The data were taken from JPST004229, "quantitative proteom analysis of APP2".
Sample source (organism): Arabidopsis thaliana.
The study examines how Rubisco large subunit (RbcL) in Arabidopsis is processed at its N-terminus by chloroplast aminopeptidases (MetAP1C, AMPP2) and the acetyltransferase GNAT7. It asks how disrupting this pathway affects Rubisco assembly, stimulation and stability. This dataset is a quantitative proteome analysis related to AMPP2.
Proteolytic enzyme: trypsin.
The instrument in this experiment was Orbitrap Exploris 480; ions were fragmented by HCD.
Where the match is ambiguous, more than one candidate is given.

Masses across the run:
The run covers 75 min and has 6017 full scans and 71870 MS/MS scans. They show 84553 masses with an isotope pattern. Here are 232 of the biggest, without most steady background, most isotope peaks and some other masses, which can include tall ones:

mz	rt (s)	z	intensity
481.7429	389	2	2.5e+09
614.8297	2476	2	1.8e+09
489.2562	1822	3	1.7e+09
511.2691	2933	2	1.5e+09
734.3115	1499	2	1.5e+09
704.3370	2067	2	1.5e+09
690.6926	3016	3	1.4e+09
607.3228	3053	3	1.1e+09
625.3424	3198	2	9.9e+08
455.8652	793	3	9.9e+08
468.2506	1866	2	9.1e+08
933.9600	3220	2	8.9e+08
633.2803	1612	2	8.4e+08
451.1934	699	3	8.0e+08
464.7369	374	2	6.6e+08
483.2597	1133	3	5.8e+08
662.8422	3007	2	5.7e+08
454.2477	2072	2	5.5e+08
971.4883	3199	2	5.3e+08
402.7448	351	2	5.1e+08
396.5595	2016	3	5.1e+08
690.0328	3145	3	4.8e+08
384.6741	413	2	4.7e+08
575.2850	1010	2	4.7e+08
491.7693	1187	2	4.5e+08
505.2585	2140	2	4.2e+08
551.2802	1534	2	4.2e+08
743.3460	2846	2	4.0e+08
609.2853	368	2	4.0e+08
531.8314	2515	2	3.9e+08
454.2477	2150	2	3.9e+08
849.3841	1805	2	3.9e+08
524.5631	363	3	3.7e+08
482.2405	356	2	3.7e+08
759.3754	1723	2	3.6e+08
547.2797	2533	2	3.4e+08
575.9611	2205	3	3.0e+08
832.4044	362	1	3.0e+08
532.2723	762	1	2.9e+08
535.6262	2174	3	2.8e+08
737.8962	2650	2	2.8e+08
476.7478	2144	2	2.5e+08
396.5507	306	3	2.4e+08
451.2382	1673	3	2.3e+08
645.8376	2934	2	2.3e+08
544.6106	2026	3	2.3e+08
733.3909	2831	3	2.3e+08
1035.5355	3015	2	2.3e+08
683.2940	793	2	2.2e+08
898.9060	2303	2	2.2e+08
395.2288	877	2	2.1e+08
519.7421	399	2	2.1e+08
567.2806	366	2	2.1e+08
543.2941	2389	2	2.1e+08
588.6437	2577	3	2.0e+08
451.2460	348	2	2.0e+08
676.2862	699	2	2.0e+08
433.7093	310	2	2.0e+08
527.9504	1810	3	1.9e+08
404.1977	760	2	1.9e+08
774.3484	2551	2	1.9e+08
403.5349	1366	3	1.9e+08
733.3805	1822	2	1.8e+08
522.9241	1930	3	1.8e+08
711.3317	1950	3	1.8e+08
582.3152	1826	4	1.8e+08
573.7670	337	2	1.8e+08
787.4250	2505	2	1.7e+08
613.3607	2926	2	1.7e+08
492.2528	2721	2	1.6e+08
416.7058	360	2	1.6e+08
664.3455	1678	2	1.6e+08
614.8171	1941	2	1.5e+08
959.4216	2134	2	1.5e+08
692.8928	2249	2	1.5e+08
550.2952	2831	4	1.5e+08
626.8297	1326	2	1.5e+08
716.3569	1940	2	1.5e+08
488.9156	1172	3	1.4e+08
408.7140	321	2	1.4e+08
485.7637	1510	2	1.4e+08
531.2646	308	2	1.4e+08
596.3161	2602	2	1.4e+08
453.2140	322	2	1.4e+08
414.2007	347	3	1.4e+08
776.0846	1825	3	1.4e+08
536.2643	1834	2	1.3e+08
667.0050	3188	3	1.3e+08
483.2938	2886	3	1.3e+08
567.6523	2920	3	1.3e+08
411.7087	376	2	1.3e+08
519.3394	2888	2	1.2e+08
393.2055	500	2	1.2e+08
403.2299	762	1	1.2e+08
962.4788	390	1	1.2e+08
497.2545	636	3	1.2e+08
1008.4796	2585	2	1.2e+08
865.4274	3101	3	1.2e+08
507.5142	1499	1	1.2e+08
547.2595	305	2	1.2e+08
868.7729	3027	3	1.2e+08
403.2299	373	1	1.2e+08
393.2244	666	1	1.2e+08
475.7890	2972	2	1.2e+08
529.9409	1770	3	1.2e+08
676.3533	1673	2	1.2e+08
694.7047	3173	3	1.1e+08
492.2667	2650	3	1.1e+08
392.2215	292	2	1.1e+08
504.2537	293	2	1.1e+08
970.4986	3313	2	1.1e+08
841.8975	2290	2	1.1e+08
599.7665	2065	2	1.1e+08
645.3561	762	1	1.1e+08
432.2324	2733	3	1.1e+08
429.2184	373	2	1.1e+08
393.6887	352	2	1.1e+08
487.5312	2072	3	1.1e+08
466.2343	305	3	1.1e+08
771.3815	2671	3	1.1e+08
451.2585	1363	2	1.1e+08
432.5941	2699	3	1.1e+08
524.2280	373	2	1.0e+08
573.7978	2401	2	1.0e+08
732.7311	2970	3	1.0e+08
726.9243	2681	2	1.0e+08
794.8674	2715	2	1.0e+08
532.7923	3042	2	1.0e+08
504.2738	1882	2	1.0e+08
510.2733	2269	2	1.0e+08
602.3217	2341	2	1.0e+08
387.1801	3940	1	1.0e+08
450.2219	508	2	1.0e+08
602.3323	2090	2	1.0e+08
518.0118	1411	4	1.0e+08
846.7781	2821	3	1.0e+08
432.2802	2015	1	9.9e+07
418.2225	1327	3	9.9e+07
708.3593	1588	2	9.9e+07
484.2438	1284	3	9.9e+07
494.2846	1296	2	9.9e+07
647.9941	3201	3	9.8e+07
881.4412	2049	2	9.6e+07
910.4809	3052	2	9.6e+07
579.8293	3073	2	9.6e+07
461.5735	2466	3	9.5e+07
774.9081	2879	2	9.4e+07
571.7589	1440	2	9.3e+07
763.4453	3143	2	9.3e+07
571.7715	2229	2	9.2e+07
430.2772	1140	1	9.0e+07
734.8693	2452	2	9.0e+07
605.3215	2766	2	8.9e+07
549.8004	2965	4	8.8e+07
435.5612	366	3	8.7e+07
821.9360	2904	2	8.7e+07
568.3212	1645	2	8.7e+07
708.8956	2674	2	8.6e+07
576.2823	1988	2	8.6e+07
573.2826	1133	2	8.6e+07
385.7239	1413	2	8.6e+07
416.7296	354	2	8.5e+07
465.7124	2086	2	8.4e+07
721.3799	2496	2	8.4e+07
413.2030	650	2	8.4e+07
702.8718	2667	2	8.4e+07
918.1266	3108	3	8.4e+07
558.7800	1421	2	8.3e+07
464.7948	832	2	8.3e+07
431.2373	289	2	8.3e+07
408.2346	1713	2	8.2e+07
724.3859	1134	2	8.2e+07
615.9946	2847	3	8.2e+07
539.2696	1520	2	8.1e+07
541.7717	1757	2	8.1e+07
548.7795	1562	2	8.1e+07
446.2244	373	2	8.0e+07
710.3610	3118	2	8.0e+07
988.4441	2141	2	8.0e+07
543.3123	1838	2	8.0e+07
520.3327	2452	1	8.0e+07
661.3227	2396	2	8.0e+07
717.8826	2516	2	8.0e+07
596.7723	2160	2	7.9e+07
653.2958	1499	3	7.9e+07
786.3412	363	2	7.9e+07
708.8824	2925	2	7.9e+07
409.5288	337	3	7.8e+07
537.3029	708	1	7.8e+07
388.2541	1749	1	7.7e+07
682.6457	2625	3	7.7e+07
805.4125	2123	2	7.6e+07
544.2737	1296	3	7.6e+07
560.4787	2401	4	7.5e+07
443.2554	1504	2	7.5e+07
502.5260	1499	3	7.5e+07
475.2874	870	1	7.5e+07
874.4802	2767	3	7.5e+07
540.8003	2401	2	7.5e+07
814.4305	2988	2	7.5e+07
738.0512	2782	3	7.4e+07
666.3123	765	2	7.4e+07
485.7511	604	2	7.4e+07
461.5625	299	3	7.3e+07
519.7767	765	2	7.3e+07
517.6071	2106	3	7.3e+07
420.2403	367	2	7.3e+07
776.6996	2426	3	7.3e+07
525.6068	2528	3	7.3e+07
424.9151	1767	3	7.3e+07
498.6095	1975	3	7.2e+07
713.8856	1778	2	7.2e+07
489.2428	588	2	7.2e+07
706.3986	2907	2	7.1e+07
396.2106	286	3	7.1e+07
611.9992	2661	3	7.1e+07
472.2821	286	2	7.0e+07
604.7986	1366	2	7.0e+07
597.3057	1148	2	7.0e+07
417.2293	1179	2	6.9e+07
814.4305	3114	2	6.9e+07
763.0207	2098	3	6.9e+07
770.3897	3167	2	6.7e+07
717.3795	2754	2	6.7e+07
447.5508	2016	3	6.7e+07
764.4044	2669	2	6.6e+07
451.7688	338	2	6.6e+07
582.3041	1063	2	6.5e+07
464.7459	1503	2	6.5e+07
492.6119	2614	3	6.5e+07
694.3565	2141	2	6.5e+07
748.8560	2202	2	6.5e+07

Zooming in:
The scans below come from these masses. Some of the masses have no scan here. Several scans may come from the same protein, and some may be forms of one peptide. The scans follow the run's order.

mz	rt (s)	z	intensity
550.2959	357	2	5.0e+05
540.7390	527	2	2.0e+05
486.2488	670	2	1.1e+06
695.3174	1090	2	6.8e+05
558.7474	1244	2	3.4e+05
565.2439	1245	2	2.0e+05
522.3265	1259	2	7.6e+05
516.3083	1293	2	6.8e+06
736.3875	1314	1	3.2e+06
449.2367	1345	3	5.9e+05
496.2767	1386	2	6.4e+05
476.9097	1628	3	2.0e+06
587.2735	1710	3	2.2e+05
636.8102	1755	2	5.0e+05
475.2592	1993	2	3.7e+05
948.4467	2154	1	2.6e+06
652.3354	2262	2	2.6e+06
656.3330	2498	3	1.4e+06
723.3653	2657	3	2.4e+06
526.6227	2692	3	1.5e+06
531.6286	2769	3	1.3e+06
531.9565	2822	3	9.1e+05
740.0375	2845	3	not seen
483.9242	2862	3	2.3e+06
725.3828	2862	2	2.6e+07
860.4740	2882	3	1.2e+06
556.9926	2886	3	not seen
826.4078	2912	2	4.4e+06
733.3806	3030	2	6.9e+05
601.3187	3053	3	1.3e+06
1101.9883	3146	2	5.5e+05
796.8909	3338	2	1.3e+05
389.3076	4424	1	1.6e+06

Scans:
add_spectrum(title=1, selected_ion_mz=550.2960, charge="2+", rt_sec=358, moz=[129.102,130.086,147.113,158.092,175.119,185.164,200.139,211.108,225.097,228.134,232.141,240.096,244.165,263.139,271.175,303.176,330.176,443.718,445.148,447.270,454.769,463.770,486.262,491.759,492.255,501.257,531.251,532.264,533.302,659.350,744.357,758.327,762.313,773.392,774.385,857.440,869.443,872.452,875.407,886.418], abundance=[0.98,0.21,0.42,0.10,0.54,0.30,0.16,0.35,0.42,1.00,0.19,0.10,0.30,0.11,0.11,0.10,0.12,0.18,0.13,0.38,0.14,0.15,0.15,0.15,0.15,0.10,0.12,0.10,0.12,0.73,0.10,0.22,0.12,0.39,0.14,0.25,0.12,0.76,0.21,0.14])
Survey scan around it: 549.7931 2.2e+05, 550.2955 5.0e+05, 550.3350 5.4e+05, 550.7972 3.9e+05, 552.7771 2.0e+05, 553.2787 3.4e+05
Ion assignments:
147.11: y1
447.27: y4
659.35: y6
330.18: y6++
773.39: y7
872.45: y8
228.13: b2
129.10: y1-H2O
130.09: y1-NH3
491.76: y9-H2O++
492.26: y9-NH3++
211.11: b2-NH3
200.14: a2
Proposed sequence: VQVNPDGSRK
Confidence in the match: confident

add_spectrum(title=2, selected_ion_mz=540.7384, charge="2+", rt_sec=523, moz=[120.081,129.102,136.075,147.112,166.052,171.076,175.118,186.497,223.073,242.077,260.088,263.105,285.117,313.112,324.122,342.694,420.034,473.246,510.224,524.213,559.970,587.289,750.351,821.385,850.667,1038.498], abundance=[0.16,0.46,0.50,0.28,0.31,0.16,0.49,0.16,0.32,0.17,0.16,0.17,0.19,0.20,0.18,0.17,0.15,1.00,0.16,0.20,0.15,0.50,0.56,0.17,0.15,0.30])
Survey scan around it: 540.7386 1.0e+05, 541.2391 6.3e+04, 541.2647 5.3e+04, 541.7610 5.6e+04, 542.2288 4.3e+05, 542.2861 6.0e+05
Ion assignments:
175.12: y1
473.25: y4
587.29: y5
750.35: y6
821.39: y7
260.09: b3
242.08: b3-H2O
313.11: b4-H2O
136.08: imm(Y)
Proposed sequence: GDSAYNPSNR
Confidence in the match: confident

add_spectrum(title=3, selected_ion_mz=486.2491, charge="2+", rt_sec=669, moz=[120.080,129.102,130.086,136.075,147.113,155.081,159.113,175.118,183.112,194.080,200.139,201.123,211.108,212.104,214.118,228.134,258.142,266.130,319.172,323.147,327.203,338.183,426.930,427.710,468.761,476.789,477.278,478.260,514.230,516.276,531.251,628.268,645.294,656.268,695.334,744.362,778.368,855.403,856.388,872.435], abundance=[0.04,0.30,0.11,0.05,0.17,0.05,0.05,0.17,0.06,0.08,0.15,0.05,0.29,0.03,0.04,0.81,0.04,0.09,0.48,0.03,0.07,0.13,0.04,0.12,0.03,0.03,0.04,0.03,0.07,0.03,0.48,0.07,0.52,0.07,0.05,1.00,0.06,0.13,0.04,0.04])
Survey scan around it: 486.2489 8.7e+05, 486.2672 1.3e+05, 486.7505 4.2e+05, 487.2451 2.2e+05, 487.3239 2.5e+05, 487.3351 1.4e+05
Compared with scan 1, the neutral mass is about 128.09 Da lighter. The peaks in common include scan 1's b2. Shifted by that mass, divided by the ion's charge: scan 1's y4 to 319.17 (y3 here), y6 to 531.25 (y5 here), y6++ to 266.13 (y5++ here), y7 to 645.29 (y6 here), y8 to 744.36 (y7 here).
Ion assignments:
175.12: y1
319.17: y3
531.25: y5
266.13: y5++
645.29: y6
323.15: y6++
744.36: y7
228.13: b2
327.20: b3
514.23: y5-NH3
628.27: y6-NH3
427.71: y8-H2O++
211.11: b2-NH3
200.14: a2
212.10: internal NP
214.12: internal VN
Proposed sequence: VQVNPDGSR
Confidence in the match: confident

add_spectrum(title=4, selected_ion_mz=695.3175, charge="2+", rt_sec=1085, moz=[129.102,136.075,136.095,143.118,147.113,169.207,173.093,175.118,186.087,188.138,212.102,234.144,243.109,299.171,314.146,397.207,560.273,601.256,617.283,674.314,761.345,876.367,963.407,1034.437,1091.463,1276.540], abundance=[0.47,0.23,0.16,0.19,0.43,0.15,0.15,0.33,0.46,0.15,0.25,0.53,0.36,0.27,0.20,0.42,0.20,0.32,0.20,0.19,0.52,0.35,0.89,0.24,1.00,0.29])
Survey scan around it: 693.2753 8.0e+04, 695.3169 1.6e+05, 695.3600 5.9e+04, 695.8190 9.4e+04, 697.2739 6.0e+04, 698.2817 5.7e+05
Ion assignments:
147.11: y1
234.14: y2
397.21: y3
560.27: y4
617.28: y5
674.31: y6
761.35: y7
876.37: y8
963.41: y9
1034.44: y10
1091.46: y11
1276.54: y13
299.17: b3
129.10: y1-H2O
601.26: y12-H2O++
143.12: a2
186.09: internal GQ
243.11: internal GQG
314.15: internal GQGA
136.08: imm(Y)
Proposed sequence: IGQGASDSGGYYSK
Confidence in the match: confident

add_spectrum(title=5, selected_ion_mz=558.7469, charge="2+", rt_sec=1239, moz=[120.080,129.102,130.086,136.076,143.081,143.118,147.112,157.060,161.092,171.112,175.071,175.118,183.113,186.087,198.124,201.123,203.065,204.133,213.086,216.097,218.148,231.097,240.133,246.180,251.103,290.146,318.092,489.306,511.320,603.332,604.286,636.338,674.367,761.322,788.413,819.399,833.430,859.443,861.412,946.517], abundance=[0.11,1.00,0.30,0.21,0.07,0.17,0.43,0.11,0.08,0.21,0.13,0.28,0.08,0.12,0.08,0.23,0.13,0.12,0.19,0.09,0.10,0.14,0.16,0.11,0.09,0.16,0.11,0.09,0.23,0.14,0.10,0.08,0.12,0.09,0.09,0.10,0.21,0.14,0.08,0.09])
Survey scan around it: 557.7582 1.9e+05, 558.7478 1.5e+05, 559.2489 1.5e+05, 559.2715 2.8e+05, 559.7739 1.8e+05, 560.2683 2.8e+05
Ion assignments:
147.11: y1
218.15: y2
489.31: y5
636.34: y6
203.07: b2
318.09: b3
129.10: y1-H2O
130.09: y1-NH3
201.12: y2-NH3
175.07: a2
136.08: imm(Y)
Proposed sequence: SDDYM[+15.9949]ASLAK
Confidence in the match: confident

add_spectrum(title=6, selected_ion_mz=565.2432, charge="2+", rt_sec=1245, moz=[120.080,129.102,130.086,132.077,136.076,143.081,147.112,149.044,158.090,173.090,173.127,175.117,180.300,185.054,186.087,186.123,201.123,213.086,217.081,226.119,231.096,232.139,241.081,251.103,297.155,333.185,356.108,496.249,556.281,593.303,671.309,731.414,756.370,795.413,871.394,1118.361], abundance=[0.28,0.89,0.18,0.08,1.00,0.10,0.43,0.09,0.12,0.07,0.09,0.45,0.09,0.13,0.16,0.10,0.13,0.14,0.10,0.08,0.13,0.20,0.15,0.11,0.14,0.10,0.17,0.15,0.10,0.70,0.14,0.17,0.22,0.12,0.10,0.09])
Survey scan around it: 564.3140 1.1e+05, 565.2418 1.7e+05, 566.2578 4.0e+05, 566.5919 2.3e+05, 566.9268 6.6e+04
Ion assignments:
175.12: y1
232.14: y2
333.19: y3
496.25: y4
593.30: y5
297.16: y5++
756.37: y6
871.39: y7
158.09: y1-NH3
241.08: b2-H2O
356.11: b3-H2O
231.10: a2
136.08: imm(Y)
Proposed sequence: EEDYPYTGR
Confidence in the match: confident

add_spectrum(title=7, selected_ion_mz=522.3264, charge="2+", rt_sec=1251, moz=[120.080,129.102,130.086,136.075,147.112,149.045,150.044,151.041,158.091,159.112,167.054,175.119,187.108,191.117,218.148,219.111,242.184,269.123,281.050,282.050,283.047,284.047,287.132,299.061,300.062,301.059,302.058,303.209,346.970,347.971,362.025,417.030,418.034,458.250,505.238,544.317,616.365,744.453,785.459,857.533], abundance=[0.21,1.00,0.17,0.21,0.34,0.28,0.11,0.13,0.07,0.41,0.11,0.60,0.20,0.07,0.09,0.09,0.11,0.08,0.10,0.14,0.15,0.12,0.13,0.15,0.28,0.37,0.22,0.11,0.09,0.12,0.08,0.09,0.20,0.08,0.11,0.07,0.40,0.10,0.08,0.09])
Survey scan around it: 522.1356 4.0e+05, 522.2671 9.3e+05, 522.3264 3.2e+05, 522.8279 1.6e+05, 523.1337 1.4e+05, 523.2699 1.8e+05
Ion assignments:
147.11: y1
218.15: y2
616.37: y6
744.45: y7
857.53: y8
187.11: b2
129.10: y1-H2O
130.09: y1-NH3
159.11: a2
Proposed sequence: SVLKPSTLAK
Confidence in the match: confident

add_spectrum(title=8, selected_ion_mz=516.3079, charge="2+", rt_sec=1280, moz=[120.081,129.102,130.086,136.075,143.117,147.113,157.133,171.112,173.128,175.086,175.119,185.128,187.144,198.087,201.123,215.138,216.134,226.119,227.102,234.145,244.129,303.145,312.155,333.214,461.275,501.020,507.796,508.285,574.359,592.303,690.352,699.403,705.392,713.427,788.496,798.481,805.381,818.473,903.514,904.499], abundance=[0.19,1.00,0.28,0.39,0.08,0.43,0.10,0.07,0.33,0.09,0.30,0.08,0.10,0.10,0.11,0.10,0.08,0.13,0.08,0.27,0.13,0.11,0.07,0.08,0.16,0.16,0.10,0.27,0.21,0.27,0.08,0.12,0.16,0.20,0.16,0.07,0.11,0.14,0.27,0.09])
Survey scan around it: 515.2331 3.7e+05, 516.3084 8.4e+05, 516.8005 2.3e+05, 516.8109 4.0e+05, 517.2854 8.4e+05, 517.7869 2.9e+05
Ion assignments:
147.11: y1
234.15: y2
333.21: y3
461.28: y5
574.36: y6
788.50: y8
903.51: y9
244.13: b2
699.40: b7
798.48: b8
129.10: y1-H2O
130.09: y1-NH3
226.12: b2-H2O
227.10: b2-NH3
216.13: a2
507.80: prec-NH3++
Proposed sequence: KDTIIGAVSK
Confidence in the match: confident

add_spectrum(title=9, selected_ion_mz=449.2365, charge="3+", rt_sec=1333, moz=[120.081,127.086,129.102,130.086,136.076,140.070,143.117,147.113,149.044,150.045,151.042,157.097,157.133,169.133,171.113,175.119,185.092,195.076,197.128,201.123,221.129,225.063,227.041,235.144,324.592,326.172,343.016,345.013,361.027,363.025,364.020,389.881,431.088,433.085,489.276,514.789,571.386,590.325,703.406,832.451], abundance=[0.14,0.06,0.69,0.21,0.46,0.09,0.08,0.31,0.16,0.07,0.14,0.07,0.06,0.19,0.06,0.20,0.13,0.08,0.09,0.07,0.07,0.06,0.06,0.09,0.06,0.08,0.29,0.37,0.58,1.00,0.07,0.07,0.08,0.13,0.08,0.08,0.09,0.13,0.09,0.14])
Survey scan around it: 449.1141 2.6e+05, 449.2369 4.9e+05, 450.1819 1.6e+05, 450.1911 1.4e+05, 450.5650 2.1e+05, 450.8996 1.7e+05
Ion assignments:
147.11: y1
489.28: y4
590.33: y5
703.41: y6
832.45: y7
514.79: y9++
129.10: y1-H2O
130.09: y1-NH3
Proposed sequence: ETSPVELTGERK
Confidence in the match: probable

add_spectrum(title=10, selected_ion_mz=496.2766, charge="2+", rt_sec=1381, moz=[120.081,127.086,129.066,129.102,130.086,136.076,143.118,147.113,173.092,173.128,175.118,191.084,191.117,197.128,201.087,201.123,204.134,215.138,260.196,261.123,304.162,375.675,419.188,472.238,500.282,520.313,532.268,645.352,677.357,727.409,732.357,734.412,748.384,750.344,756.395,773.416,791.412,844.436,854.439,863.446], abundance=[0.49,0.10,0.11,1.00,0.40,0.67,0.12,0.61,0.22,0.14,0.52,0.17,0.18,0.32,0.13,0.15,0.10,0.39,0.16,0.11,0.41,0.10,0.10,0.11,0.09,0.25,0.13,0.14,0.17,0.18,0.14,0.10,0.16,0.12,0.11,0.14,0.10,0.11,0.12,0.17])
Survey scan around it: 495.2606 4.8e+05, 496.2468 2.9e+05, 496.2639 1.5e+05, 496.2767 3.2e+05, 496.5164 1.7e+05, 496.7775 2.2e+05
Ion assignments:
147.11: y1
260.20: y2
520.31: y4
734.41: y6
863.45: y7
472.24: b4
732.36: b6
129.10: y1-H2O
130.09: y1-NH3
136.08: imm(Y)
Proposed sequence: KEDVPYIK
Confidence in the match: confident

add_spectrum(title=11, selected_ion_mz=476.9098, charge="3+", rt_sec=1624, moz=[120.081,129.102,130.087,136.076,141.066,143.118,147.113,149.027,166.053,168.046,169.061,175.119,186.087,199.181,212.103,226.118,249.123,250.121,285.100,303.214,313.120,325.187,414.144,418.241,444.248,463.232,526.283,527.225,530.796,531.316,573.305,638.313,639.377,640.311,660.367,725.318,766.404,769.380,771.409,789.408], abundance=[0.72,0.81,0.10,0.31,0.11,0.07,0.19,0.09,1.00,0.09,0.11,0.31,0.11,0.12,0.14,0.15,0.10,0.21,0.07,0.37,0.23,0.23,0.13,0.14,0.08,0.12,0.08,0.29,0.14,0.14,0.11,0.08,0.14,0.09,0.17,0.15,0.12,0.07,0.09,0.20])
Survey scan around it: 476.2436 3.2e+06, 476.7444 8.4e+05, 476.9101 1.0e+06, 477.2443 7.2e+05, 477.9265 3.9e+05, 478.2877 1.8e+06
Ion assignments:
175.12: y1
303.21: y2
418.24: y3
660.37: y5
789.41: y6
285.10: b2
414.14: b3
527.23: b4
640.31: b5
463.23: b4-CH4SO
Proposed sequence: HM[+15.9949]EIIEEIDKR
Confidence in the match: confident

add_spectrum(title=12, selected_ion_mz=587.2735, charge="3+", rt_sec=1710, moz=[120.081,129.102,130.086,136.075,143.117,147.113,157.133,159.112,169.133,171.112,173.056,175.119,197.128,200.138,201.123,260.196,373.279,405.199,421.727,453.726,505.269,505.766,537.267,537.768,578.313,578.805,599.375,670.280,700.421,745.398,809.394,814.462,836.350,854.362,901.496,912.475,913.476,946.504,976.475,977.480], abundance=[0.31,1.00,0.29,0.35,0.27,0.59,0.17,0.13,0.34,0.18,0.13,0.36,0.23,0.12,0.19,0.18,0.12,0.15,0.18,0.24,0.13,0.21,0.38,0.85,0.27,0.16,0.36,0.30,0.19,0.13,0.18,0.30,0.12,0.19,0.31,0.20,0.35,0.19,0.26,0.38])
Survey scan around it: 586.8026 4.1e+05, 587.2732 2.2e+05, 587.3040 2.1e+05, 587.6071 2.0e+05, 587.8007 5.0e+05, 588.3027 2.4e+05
Ion assignments:
175.12: y1
809.39: y6
405.20: y6++
453.73: y7++
670.28: b6
854.36: b8
745.40: y6-CH4SO
421.73: y7-CH4SO++
976.48: y8-NH3
537.27: y9-NH3++
836.35: b8-H2O
136.08: imm(Y)
Proposed sequence: RPGDEDPSPPYNM[+15.9949]LR
Confidence in the match: probable
Probably co-isolated: GDTSNTPELLK/2 at m/z 587.80, with y1 147.11, b2 173.06, y2 260.20, y3 373.28, y5 599.38, y6 700.42, y7 814.46, y8 901.50

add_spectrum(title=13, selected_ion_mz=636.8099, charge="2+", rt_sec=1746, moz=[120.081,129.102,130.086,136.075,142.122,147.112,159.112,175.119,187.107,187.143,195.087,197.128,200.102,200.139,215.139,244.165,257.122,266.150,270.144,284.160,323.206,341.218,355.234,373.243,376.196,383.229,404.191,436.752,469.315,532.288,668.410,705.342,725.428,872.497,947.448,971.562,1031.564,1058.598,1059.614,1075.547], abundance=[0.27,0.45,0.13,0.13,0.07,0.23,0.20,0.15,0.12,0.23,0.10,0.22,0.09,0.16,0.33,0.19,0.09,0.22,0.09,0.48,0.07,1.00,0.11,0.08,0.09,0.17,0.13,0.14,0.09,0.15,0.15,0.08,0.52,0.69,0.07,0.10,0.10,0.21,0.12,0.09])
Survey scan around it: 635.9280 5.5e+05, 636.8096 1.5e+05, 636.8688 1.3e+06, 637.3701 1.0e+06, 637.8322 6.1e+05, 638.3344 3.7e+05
Ion assignments:
147.11: y1
129.10: y1-H2O
130.09: y1-NH3
Proposed sequence: HM[+15.9949]EIIEEIDK
Confidence in the match: possible

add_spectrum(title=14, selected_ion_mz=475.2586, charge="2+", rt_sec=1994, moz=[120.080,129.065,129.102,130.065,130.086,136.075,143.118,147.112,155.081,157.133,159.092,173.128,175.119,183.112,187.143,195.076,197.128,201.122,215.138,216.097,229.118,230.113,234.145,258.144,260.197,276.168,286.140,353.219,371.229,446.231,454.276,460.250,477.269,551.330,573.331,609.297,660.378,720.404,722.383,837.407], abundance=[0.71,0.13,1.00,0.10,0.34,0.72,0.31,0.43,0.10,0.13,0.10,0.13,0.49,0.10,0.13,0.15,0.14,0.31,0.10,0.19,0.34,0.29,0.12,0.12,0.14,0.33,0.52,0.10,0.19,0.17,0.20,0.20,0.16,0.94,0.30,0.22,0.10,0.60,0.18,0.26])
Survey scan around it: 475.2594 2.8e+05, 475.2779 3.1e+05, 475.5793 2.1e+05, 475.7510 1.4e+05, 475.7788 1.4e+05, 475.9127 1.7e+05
Ion assignments:
175.12: y1
460.25: y4
573.33: y5
720.40: y6
230.11: b2
286.14: internal EVG
120.08: imm(F)
Proposed sequence: TQFLEVGR
Confidence in the match: confident

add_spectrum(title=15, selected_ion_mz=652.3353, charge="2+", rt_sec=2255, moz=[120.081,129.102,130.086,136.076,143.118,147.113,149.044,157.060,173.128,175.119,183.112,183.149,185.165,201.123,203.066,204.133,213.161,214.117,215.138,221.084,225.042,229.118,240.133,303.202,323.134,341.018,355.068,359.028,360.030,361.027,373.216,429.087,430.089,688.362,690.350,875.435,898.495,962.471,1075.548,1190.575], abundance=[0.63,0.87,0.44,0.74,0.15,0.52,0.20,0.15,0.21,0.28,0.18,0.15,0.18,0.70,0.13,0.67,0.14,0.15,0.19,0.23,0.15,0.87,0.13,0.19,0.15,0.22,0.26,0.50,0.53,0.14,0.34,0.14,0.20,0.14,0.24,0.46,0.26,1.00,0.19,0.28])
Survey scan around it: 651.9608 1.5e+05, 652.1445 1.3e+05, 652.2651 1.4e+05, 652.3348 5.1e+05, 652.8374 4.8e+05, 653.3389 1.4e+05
Ion assignments:
147.11: y1
204.13: y2
303.20: y3
690.35: y6
875.44: y8
962.47: y9
1075.55: y10
1190.58: y11
229.12: b2
129.10: y1-H2O
130.09: y1-NH3
201.12: a2
Proposed sequence: IDISGQNSWVGK
Confidence in the match: confident

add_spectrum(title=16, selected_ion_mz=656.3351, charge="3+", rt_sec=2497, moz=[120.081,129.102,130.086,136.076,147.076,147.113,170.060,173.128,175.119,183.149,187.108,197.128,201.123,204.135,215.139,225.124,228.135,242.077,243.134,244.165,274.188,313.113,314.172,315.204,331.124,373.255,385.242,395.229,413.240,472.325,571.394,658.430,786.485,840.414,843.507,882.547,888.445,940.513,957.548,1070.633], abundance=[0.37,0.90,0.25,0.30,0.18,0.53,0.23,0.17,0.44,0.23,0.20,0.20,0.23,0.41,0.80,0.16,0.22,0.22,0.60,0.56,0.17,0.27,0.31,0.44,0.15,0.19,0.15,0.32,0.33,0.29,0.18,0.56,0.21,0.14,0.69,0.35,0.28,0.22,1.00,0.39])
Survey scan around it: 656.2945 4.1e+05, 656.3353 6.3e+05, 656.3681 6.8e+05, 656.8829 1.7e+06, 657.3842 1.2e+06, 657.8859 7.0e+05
Ion assignments:
147.11: y1
204.14: y2
840.41: y15++
888.45: b8
129.10: y1-H2O
130.09: y1-NH3
187.11: y2-NH3
147.08: a2
Proposed sequence: SSLTDRIDISGQNSW[+3.9949]VGK
Confidence in the match: unlikely

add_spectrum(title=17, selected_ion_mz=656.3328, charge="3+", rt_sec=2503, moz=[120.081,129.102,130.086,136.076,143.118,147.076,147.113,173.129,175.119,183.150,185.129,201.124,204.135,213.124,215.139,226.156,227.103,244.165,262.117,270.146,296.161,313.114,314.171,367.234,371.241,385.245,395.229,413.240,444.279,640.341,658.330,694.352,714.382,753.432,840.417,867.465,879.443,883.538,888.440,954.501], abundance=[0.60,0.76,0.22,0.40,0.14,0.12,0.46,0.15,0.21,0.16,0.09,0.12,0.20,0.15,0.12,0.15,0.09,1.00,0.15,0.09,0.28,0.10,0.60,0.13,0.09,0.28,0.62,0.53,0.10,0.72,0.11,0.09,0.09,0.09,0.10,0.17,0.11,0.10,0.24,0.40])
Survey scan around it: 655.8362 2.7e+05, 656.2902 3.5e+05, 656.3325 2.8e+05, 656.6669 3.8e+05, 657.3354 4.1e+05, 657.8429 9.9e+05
Ion assignments:
147.11: y1
204.14: y2
694.35: y6
879.44: y8
840.42: y15++
888.44: b8
129.10: y1-H2O
130.09: y1-NH3
270.15: b3-H2O
147.08: a2
Proposed sequence: SSLTDRIDISGQNSW[+3.9949]VGK
Confidence in the match: unlikely

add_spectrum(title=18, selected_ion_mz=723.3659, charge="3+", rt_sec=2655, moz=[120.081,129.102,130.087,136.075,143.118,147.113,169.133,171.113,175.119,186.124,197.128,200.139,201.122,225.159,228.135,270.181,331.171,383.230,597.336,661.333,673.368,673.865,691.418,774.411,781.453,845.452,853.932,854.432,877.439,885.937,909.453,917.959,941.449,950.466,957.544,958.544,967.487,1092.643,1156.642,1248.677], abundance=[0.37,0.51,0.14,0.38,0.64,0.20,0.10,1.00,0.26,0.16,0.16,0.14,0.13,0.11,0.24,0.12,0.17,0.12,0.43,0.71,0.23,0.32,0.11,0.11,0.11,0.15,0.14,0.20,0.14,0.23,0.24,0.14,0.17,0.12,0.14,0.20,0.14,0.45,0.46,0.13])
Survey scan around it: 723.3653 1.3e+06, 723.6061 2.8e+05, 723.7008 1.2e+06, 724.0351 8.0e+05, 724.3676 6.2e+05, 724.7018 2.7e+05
Ion assignments:
175.12: y1
661.33: y5
331.17: y5++
774.41: y6
845.45: y7
958.54: y8
1156.64: y10
885.94: y15++
171.11: b2
270.18: b3
597.34: y5-CH4SO
781.45: y7-CH4SO
1092.64: y10-CH4SO
853.93: y15-CH4SO++
941.45: y16-NH3++
143.12: a2
200.14: internal VQ-CO
228.14: internal VQ
383.23: internal PTLA
854.43: y15-CH4SO++ iso1
Proposed sequence: VAVQM[+15.9949]NDTHPTLAIPELM[+15.9949]R
Confidence in the match: confident

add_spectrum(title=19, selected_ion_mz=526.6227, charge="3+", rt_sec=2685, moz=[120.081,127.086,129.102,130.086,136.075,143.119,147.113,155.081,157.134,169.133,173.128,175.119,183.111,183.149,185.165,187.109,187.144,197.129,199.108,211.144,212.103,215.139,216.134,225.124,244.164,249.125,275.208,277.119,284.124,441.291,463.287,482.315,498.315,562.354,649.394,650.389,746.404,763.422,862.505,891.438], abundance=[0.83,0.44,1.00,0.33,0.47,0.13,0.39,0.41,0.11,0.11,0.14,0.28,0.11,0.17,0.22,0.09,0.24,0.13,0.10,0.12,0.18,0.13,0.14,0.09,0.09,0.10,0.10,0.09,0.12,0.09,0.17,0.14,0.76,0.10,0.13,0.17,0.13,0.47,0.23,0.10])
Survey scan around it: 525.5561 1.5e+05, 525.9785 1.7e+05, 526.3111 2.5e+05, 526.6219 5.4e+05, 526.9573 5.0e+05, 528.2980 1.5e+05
Ion assignments:
147.11: y1
275.21: y2
463.29: y4
562.35: y5
649.39: y6
763.42: y7
862.51: y8
155.08: b2
284.12: b3
129.10: y1-H2O
130.09: y1-NH3
746.40: y7-NH3
127.09: a2
187.11: internal SV
187.14: internal TI-CO
197.13: internal TI-H2O
215.14: internal TI
216.13: internal SK
249.13: internal EF-CO
277.12: internal EF
120.08: imm(F)
Proposed sequence: GPEFATIVNSVTSKK
Confidence in the match: confident

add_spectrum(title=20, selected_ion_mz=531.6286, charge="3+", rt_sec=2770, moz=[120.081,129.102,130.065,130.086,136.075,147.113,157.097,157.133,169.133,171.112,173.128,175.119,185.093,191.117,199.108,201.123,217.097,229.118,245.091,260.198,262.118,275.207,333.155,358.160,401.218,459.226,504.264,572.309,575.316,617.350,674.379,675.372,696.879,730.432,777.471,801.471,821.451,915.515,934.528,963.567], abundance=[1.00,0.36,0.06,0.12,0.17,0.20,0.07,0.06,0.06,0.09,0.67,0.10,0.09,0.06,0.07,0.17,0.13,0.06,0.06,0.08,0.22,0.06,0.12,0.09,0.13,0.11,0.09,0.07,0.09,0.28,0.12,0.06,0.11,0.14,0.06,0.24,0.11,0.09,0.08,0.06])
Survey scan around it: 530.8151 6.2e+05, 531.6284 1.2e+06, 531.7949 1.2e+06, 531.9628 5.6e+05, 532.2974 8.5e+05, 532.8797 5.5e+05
Ion assignments:
147.11: y1
275.21: y2
575.32: y5
674.38: y6
821.45: y7
934.53: y8
696.88: y12++
201.12: b2
129.10: y1-H2O
130.09: y1-NH3
173.13: a2
171.11: internal PT-CO
199.11: internal PT
459.23: internal PTIM[+15.9949]
572.31: internal PTIM[+15.9949]I
120.08: imm(F)
Proposed sequence: SIPTIM[+15.9949]IFVNGEKK
Confidence in the match: confident
Probably co-isolated: FNAILDELK/2 at m/z 531.79, with y2 260.20, b2 262.12, b3 333.16, y4 504.26, y5 617.35, y6 730.43, y7 801.47, y8 915.52

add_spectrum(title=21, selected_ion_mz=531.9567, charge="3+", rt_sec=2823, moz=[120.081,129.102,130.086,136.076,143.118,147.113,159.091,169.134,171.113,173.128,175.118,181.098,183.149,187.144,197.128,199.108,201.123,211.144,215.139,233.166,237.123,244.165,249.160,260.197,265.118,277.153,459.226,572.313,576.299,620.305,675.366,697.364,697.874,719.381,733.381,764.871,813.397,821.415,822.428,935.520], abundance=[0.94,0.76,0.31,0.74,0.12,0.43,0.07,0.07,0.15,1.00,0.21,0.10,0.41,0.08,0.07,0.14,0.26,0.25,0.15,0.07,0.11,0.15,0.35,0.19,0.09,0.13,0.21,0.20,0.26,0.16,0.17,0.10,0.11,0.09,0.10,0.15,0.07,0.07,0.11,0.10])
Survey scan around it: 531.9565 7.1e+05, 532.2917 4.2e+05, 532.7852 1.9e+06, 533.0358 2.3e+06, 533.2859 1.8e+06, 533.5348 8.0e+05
Against scan 20, the neutral mass is about 0.98 Da heavier. Recurring here: scan 20's b2 and y1. Moved by the same mass: scan 20's y5 to 576.30, y6 to 675.37, y8 to 935.52.
Ion assignments:
147.11: y1
576.30: y5
675.37: y6
935.52: y8
201.12: b2
129.10: y1-H2O
130.09: y1-NH3
173.13: a2
459.23: internal PTIM[+15.9949]
572.31: internal PTIM[+15.9949]I
719.38: internal PTIM[+15.9949]IF
120.08: imm(F)
Proposed sequence: SIPTIM[+15.9949]IFVN[+0.9840]GEKK
Confidence in the match: probable

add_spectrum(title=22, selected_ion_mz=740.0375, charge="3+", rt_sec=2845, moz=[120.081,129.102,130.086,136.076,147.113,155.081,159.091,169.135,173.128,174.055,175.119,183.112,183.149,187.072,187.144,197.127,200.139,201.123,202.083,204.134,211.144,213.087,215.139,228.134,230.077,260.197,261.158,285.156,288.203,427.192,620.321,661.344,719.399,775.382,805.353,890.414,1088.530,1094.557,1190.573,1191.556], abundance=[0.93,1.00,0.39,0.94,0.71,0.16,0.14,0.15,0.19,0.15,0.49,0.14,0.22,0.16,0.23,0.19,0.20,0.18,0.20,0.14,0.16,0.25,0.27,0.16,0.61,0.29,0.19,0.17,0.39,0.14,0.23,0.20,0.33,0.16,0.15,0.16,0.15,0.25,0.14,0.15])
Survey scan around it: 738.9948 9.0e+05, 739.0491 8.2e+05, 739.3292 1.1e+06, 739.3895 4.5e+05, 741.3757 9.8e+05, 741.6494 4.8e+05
Ion assignments:
147.11: y1
204.13: y2
620.32: y6
719.40: y7
202.08: b2
805.35: b9
129.10: y1-H2O
130.09: y1-NH3
Proposed sequence: NSGSAGM[+15.9949]LAPGVEAQIVSVETGK
Confidence in the match: probable

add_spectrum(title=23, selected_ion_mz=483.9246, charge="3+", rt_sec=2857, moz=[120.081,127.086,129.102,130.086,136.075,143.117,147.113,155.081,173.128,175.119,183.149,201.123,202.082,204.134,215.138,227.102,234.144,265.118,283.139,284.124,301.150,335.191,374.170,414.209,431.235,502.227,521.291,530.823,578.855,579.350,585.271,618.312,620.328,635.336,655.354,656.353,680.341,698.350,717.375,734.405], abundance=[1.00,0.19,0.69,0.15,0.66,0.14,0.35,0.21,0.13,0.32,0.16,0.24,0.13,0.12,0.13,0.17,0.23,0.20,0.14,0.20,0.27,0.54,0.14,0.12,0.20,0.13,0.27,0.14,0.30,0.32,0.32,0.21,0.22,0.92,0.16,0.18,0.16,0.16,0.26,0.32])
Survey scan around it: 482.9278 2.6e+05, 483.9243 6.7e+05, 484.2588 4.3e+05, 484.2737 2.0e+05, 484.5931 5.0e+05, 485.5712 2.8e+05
Against scan 19, the neutral mass is about 128.09 Da lighter. The peaks in common include scan 19's b2, b3 and y1. Moved by the same mass: scan 19's y4 to 335.19 (y3 here), y6 to 521.29 (y5 here), y7 to 635.34 (y6 here), y8 to 734.41 (y7 here).
Ion assignments:
147.11: y1
234.14: y2
335.19: y3
521.29: y5
635.34: y6
734.41: y7
155.08: b2
284.12: b3
502.23: b5
129.10: y1-H2O
130.09: y1-NH3
618.31: y6-NH3
717.38: y7-NH3
585.27: b6-H2O
698.35: b7-H2O
127.09: a2
173.13: internal VT-CO
201.12: internal VT
202.08: internal NS
215.14: internal TI
227.10: internal PE
283.14: internal VNS-H2O
301.15: internal VNS
374.17: internal PEF
120.08: imm(F)
Proposed sequence: GPEFATIVNSVTSK
Confidence in the match: confident

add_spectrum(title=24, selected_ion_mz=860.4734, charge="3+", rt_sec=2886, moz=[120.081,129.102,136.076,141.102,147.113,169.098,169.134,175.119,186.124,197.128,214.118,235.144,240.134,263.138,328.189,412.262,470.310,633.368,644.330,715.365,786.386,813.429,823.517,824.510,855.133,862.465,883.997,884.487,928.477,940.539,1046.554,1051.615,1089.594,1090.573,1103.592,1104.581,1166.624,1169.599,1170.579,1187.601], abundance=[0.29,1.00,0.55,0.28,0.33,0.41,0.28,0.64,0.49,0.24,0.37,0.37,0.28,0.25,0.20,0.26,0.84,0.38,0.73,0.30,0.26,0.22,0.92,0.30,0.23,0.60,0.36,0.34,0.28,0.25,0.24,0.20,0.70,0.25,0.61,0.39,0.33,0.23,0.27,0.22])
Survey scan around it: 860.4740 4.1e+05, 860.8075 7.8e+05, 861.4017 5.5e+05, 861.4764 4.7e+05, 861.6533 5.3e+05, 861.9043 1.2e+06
Ion assignments:
175.12: y1
470.31: y4
823.52: y7
412.26: y7++
1051.62: y9
1166.62: y10
884.00: y16++
940.54: y17++
328.19: b3
813.43: b7
1187.60: b11
1169.60: b11-H2O
1170.58: b11-NH3
1046.55: b19-H2O++
Proposed sequence: VDLEDKISSLSILDNNPQKPVVR
Confidence in the match: probable

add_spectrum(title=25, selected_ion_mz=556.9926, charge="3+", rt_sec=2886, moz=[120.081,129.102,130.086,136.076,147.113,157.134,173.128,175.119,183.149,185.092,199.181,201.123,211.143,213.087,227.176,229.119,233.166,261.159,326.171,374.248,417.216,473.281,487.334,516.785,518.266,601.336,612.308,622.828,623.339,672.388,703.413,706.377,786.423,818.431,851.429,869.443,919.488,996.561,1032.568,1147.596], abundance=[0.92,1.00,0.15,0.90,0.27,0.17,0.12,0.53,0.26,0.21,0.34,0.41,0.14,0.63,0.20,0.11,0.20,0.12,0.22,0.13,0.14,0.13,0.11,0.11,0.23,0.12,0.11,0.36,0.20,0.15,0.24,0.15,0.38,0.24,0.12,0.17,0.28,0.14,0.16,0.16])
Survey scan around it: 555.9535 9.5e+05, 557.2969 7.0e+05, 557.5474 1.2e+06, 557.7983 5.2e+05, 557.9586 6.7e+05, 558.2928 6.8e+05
Ion assignments:
175.12: y1
473.28: y4
601.34: y5
672.39: y6
786.42: y7
996.56: y9
227.18: b2
374.25: b3
487.33: b4
199.18: a2
120.08: imm(F)
Proposed sequence: IIFIGQPINAQVAQR as its M+1 isotope
Confidence in the match: probable

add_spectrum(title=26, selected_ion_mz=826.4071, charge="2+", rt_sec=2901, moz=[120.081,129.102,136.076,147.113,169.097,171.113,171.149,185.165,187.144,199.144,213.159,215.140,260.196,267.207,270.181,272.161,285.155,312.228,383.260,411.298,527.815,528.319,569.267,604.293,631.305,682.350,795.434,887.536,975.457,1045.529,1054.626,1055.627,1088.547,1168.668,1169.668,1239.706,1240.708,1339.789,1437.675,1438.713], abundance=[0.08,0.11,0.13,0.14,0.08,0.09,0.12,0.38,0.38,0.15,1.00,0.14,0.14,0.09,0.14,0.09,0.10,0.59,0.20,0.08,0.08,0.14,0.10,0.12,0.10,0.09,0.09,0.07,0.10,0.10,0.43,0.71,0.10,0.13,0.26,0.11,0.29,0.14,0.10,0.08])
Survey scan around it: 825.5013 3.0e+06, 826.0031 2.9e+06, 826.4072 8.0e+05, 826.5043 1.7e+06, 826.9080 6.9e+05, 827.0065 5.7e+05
Ion assignments:
147.11: y1
604.29: y5
975.46: y8
1088.55: y9
1437.68: y12
215.14: b2
272.16: b3
129.10: y1-H2O
187.14: a2
136.08: imm(Y)
Proposed sequence: TLGYELEEIAEQEK
Confidence in the match: probable
Probably co-isolated: VLVVANPANTNALILK/2 at m/z 825.50, with b2 213.16, y2 260.20, b3 312.23, b4 411.30, y10 1054.63, y11 1168.67, y12 1239.71

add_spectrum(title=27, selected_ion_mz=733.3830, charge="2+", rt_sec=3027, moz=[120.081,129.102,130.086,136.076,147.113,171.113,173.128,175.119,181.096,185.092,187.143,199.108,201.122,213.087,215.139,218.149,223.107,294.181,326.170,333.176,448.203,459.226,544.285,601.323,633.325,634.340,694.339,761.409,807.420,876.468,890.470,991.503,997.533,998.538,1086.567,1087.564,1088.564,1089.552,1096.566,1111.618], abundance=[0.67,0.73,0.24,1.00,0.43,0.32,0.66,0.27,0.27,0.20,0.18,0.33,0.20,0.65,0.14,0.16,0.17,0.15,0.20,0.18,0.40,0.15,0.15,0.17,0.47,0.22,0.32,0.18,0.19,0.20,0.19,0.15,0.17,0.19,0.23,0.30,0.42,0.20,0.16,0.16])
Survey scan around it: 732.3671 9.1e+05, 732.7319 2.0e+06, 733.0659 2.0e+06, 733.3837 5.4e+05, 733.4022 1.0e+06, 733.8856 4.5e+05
Relative to scan 21, the neutral mass is about 128.10 Da lighter. Recurring here: that scan's b2 and y1. Shifted by that mass: that scan's y5 to 448.20 (y4 here), y8 to 807.42 (y7 here).
Ion assignments:
147.11: y1
333.18: y3
448.20: y4
694.34: y6
807.42: y7
633.33: y11++
201.12: b2
129.10: y1-H2O
130.09: y1-NH3
601.32: y11-CH4SO++
173.13: a2
459.23: internal PTIM[+15.9949]
120.08: imm(F)
Proposed sequence: SIPTIM[+15.9949]IFVN[+0.9840]GEK
Confidence in the match: confident

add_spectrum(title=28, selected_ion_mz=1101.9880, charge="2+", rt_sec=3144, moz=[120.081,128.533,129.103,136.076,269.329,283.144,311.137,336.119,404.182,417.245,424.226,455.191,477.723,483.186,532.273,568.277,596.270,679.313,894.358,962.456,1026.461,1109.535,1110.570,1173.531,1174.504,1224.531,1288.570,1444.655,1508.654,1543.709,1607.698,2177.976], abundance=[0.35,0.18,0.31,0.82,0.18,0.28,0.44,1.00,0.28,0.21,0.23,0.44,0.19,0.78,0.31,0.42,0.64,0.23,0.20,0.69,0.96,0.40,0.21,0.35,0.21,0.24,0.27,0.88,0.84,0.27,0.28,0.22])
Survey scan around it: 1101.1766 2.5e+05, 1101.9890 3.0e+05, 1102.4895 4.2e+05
Ion assignments:
417.25: y4
532.27: y5
679.31: y6
1026.46: y9
1173.53: y10
1288.57: y11
1508.65: y13
1607.70: y14
336.12: b3
483.19: b4
596.27: b5
129.10: y1-H2O
962.46: y9-CH4SO
1543.71: y14-CH4SO
455.19: a4
568.28: a5
283.14: internal YF-CO
311.14: internal YF
424.23: internal YFL
120.08: imm(F)
136.08: imm(Y)
Proposed sequence: GDYFLVGYDFPSYM[+15.9949]DAQAK
Confidence in the match: confident

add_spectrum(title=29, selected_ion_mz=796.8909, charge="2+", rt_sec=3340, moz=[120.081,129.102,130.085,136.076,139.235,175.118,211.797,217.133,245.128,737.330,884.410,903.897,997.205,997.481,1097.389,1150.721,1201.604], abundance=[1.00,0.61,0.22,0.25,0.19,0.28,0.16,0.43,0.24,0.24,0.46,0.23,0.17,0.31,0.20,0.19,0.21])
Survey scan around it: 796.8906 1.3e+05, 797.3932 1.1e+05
Ion assignments:
737.33: y7
884.41: y8
997.48: y9
1201.60: y11
245.13: b2
129.10: y1-H2O
130.09: y1-NH3
217.13: a2
120.08: imm(F)
Proposed sequence: FPFGFLFSNQSSSK
Confidence in the match: probable

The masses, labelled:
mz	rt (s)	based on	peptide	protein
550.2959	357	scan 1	VQVNPDGSRK	PHS2
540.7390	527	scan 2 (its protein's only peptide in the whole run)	GDSAYNPSNR	HnRNP-like protein (Q9SU99) (rests on one peptide)
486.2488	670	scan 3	VQVNPDGSR	PHS2
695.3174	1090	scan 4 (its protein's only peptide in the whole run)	IGQGASDSGGYYSK	PYRD (rests on one peptide)
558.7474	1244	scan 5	SDDYM[+15.9949]ASLAK	At3g05625 (Q8GUK5)
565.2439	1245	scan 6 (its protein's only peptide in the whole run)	EEDYPYTGR	RD19C (rests on one peptide)
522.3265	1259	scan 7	SVLKPSTLAK	ERD7
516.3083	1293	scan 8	KDTIIGAVSK	At1g03680
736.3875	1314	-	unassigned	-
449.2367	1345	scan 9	ETSPVELTGERK	ERD7
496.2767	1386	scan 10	KEDVPYIK	Saposin B-type domain-containing protein (A0A5S9XX06)
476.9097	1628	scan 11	HM[+15.9949]EIIEEIDKR	PHS2
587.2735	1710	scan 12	RPGDEDPSPPYNM[+15.9949]LR	QUA2
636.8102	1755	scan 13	HM[+15.9949]EIIEEIDK (uncertain)	PHS2, if the peptide is right
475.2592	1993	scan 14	TQFLEVGR	At3g05625 (Q8GUK5)
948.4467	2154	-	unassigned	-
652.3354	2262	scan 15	IDISGQNSWVGK	TIM
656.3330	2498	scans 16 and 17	SSLTDRIDISGQNSW[+3.9949]VGK (only a guess)	TIM, if the peptide is right
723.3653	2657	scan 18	VAVQM[+15.9949]NDTHPTLAIPELM[+15.9949]R	PHS2
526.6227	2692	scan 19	GPEFATIVNSVTSKK	TIM
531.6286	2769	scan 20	SIPTIM[+15.9949]IFVNGEKK	At1g03680
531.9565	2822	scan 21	SIPTIM[+15.9949]IFVN[+0.9840]GEKK	At1g03680
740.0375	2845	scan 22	NSGSAGM[+15.9949]LAPGVEAQIVSVETGK	4CLL7
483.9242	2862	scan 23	GPEFATIVNSVTSK	TIM
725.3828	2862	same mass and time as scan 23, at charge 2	GPEFATIVNSVTSK	TIM
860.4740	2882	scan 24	VDLEDKISSLSILDNNPQKPVVR	PHS2
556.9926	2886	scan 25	IIFIGQPINAQVAQR as its M+1 isotope	CLPP6
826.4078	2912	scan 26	TLGYELEEIAEQEK	PHS2
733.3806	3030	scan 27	SIPTIM[+15.9949]IFVN[+0.9840]GEK	At1g03680
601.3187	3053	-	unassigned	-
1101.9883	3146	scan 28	GDYFLVGYDFPSYM[+15.9949]DAQAK	PHS2
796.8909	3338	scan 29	FPFGFLFSNQSSSK	QUA2
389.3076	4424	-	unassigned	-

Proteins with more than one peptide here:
- Scans 1, 3, 11, 18, 24, 26 and 28: 7 peptides of Alpha-glucan phosphorylase 2, cytosolic (PHS2, Q9SD76). These scans cover residues 117-130, 209-218, 335-353, 401-411, 421-443 and 776-794 of its 841 residues. Scan 13 may belong here too.
- Scans 5 and 14: 2 peptides of At3g05625 (At3g05625, Q8GUK5). These scans cover residues 158-165 and 235-244 of its 257 residues.
- Scans 7 and 9: 2 peptides of Protein EARLY-RESPONSIVE TO DEHYDRATION 7, chloroplastic (ERD7, O48832). These scans cover residues 218-229 and 431-440 of its 452 residues.
- Scans 8, 20, 21 and 27: 3 peptides of Thioredoxin M1, chloroplastic (At1g03680, O48737). These scans cover residues 146-168 of its 179 residues.
- Scans 12 and 29: 2 peptides of Probable pectin methyltransferase QUA2 (QUA2, Q9C9Q8). These scans cover residues 45-58 and 519-533 of its 684 residues.
- Scans 15, 19 and 23: 3 peptides of Triosephosphate isomerase, chloroplastic (TIM, Q9SKP6). These scans cover residues 119-130 and 298-312 of its 315 residues. Scans 16 and 17 may belong here too.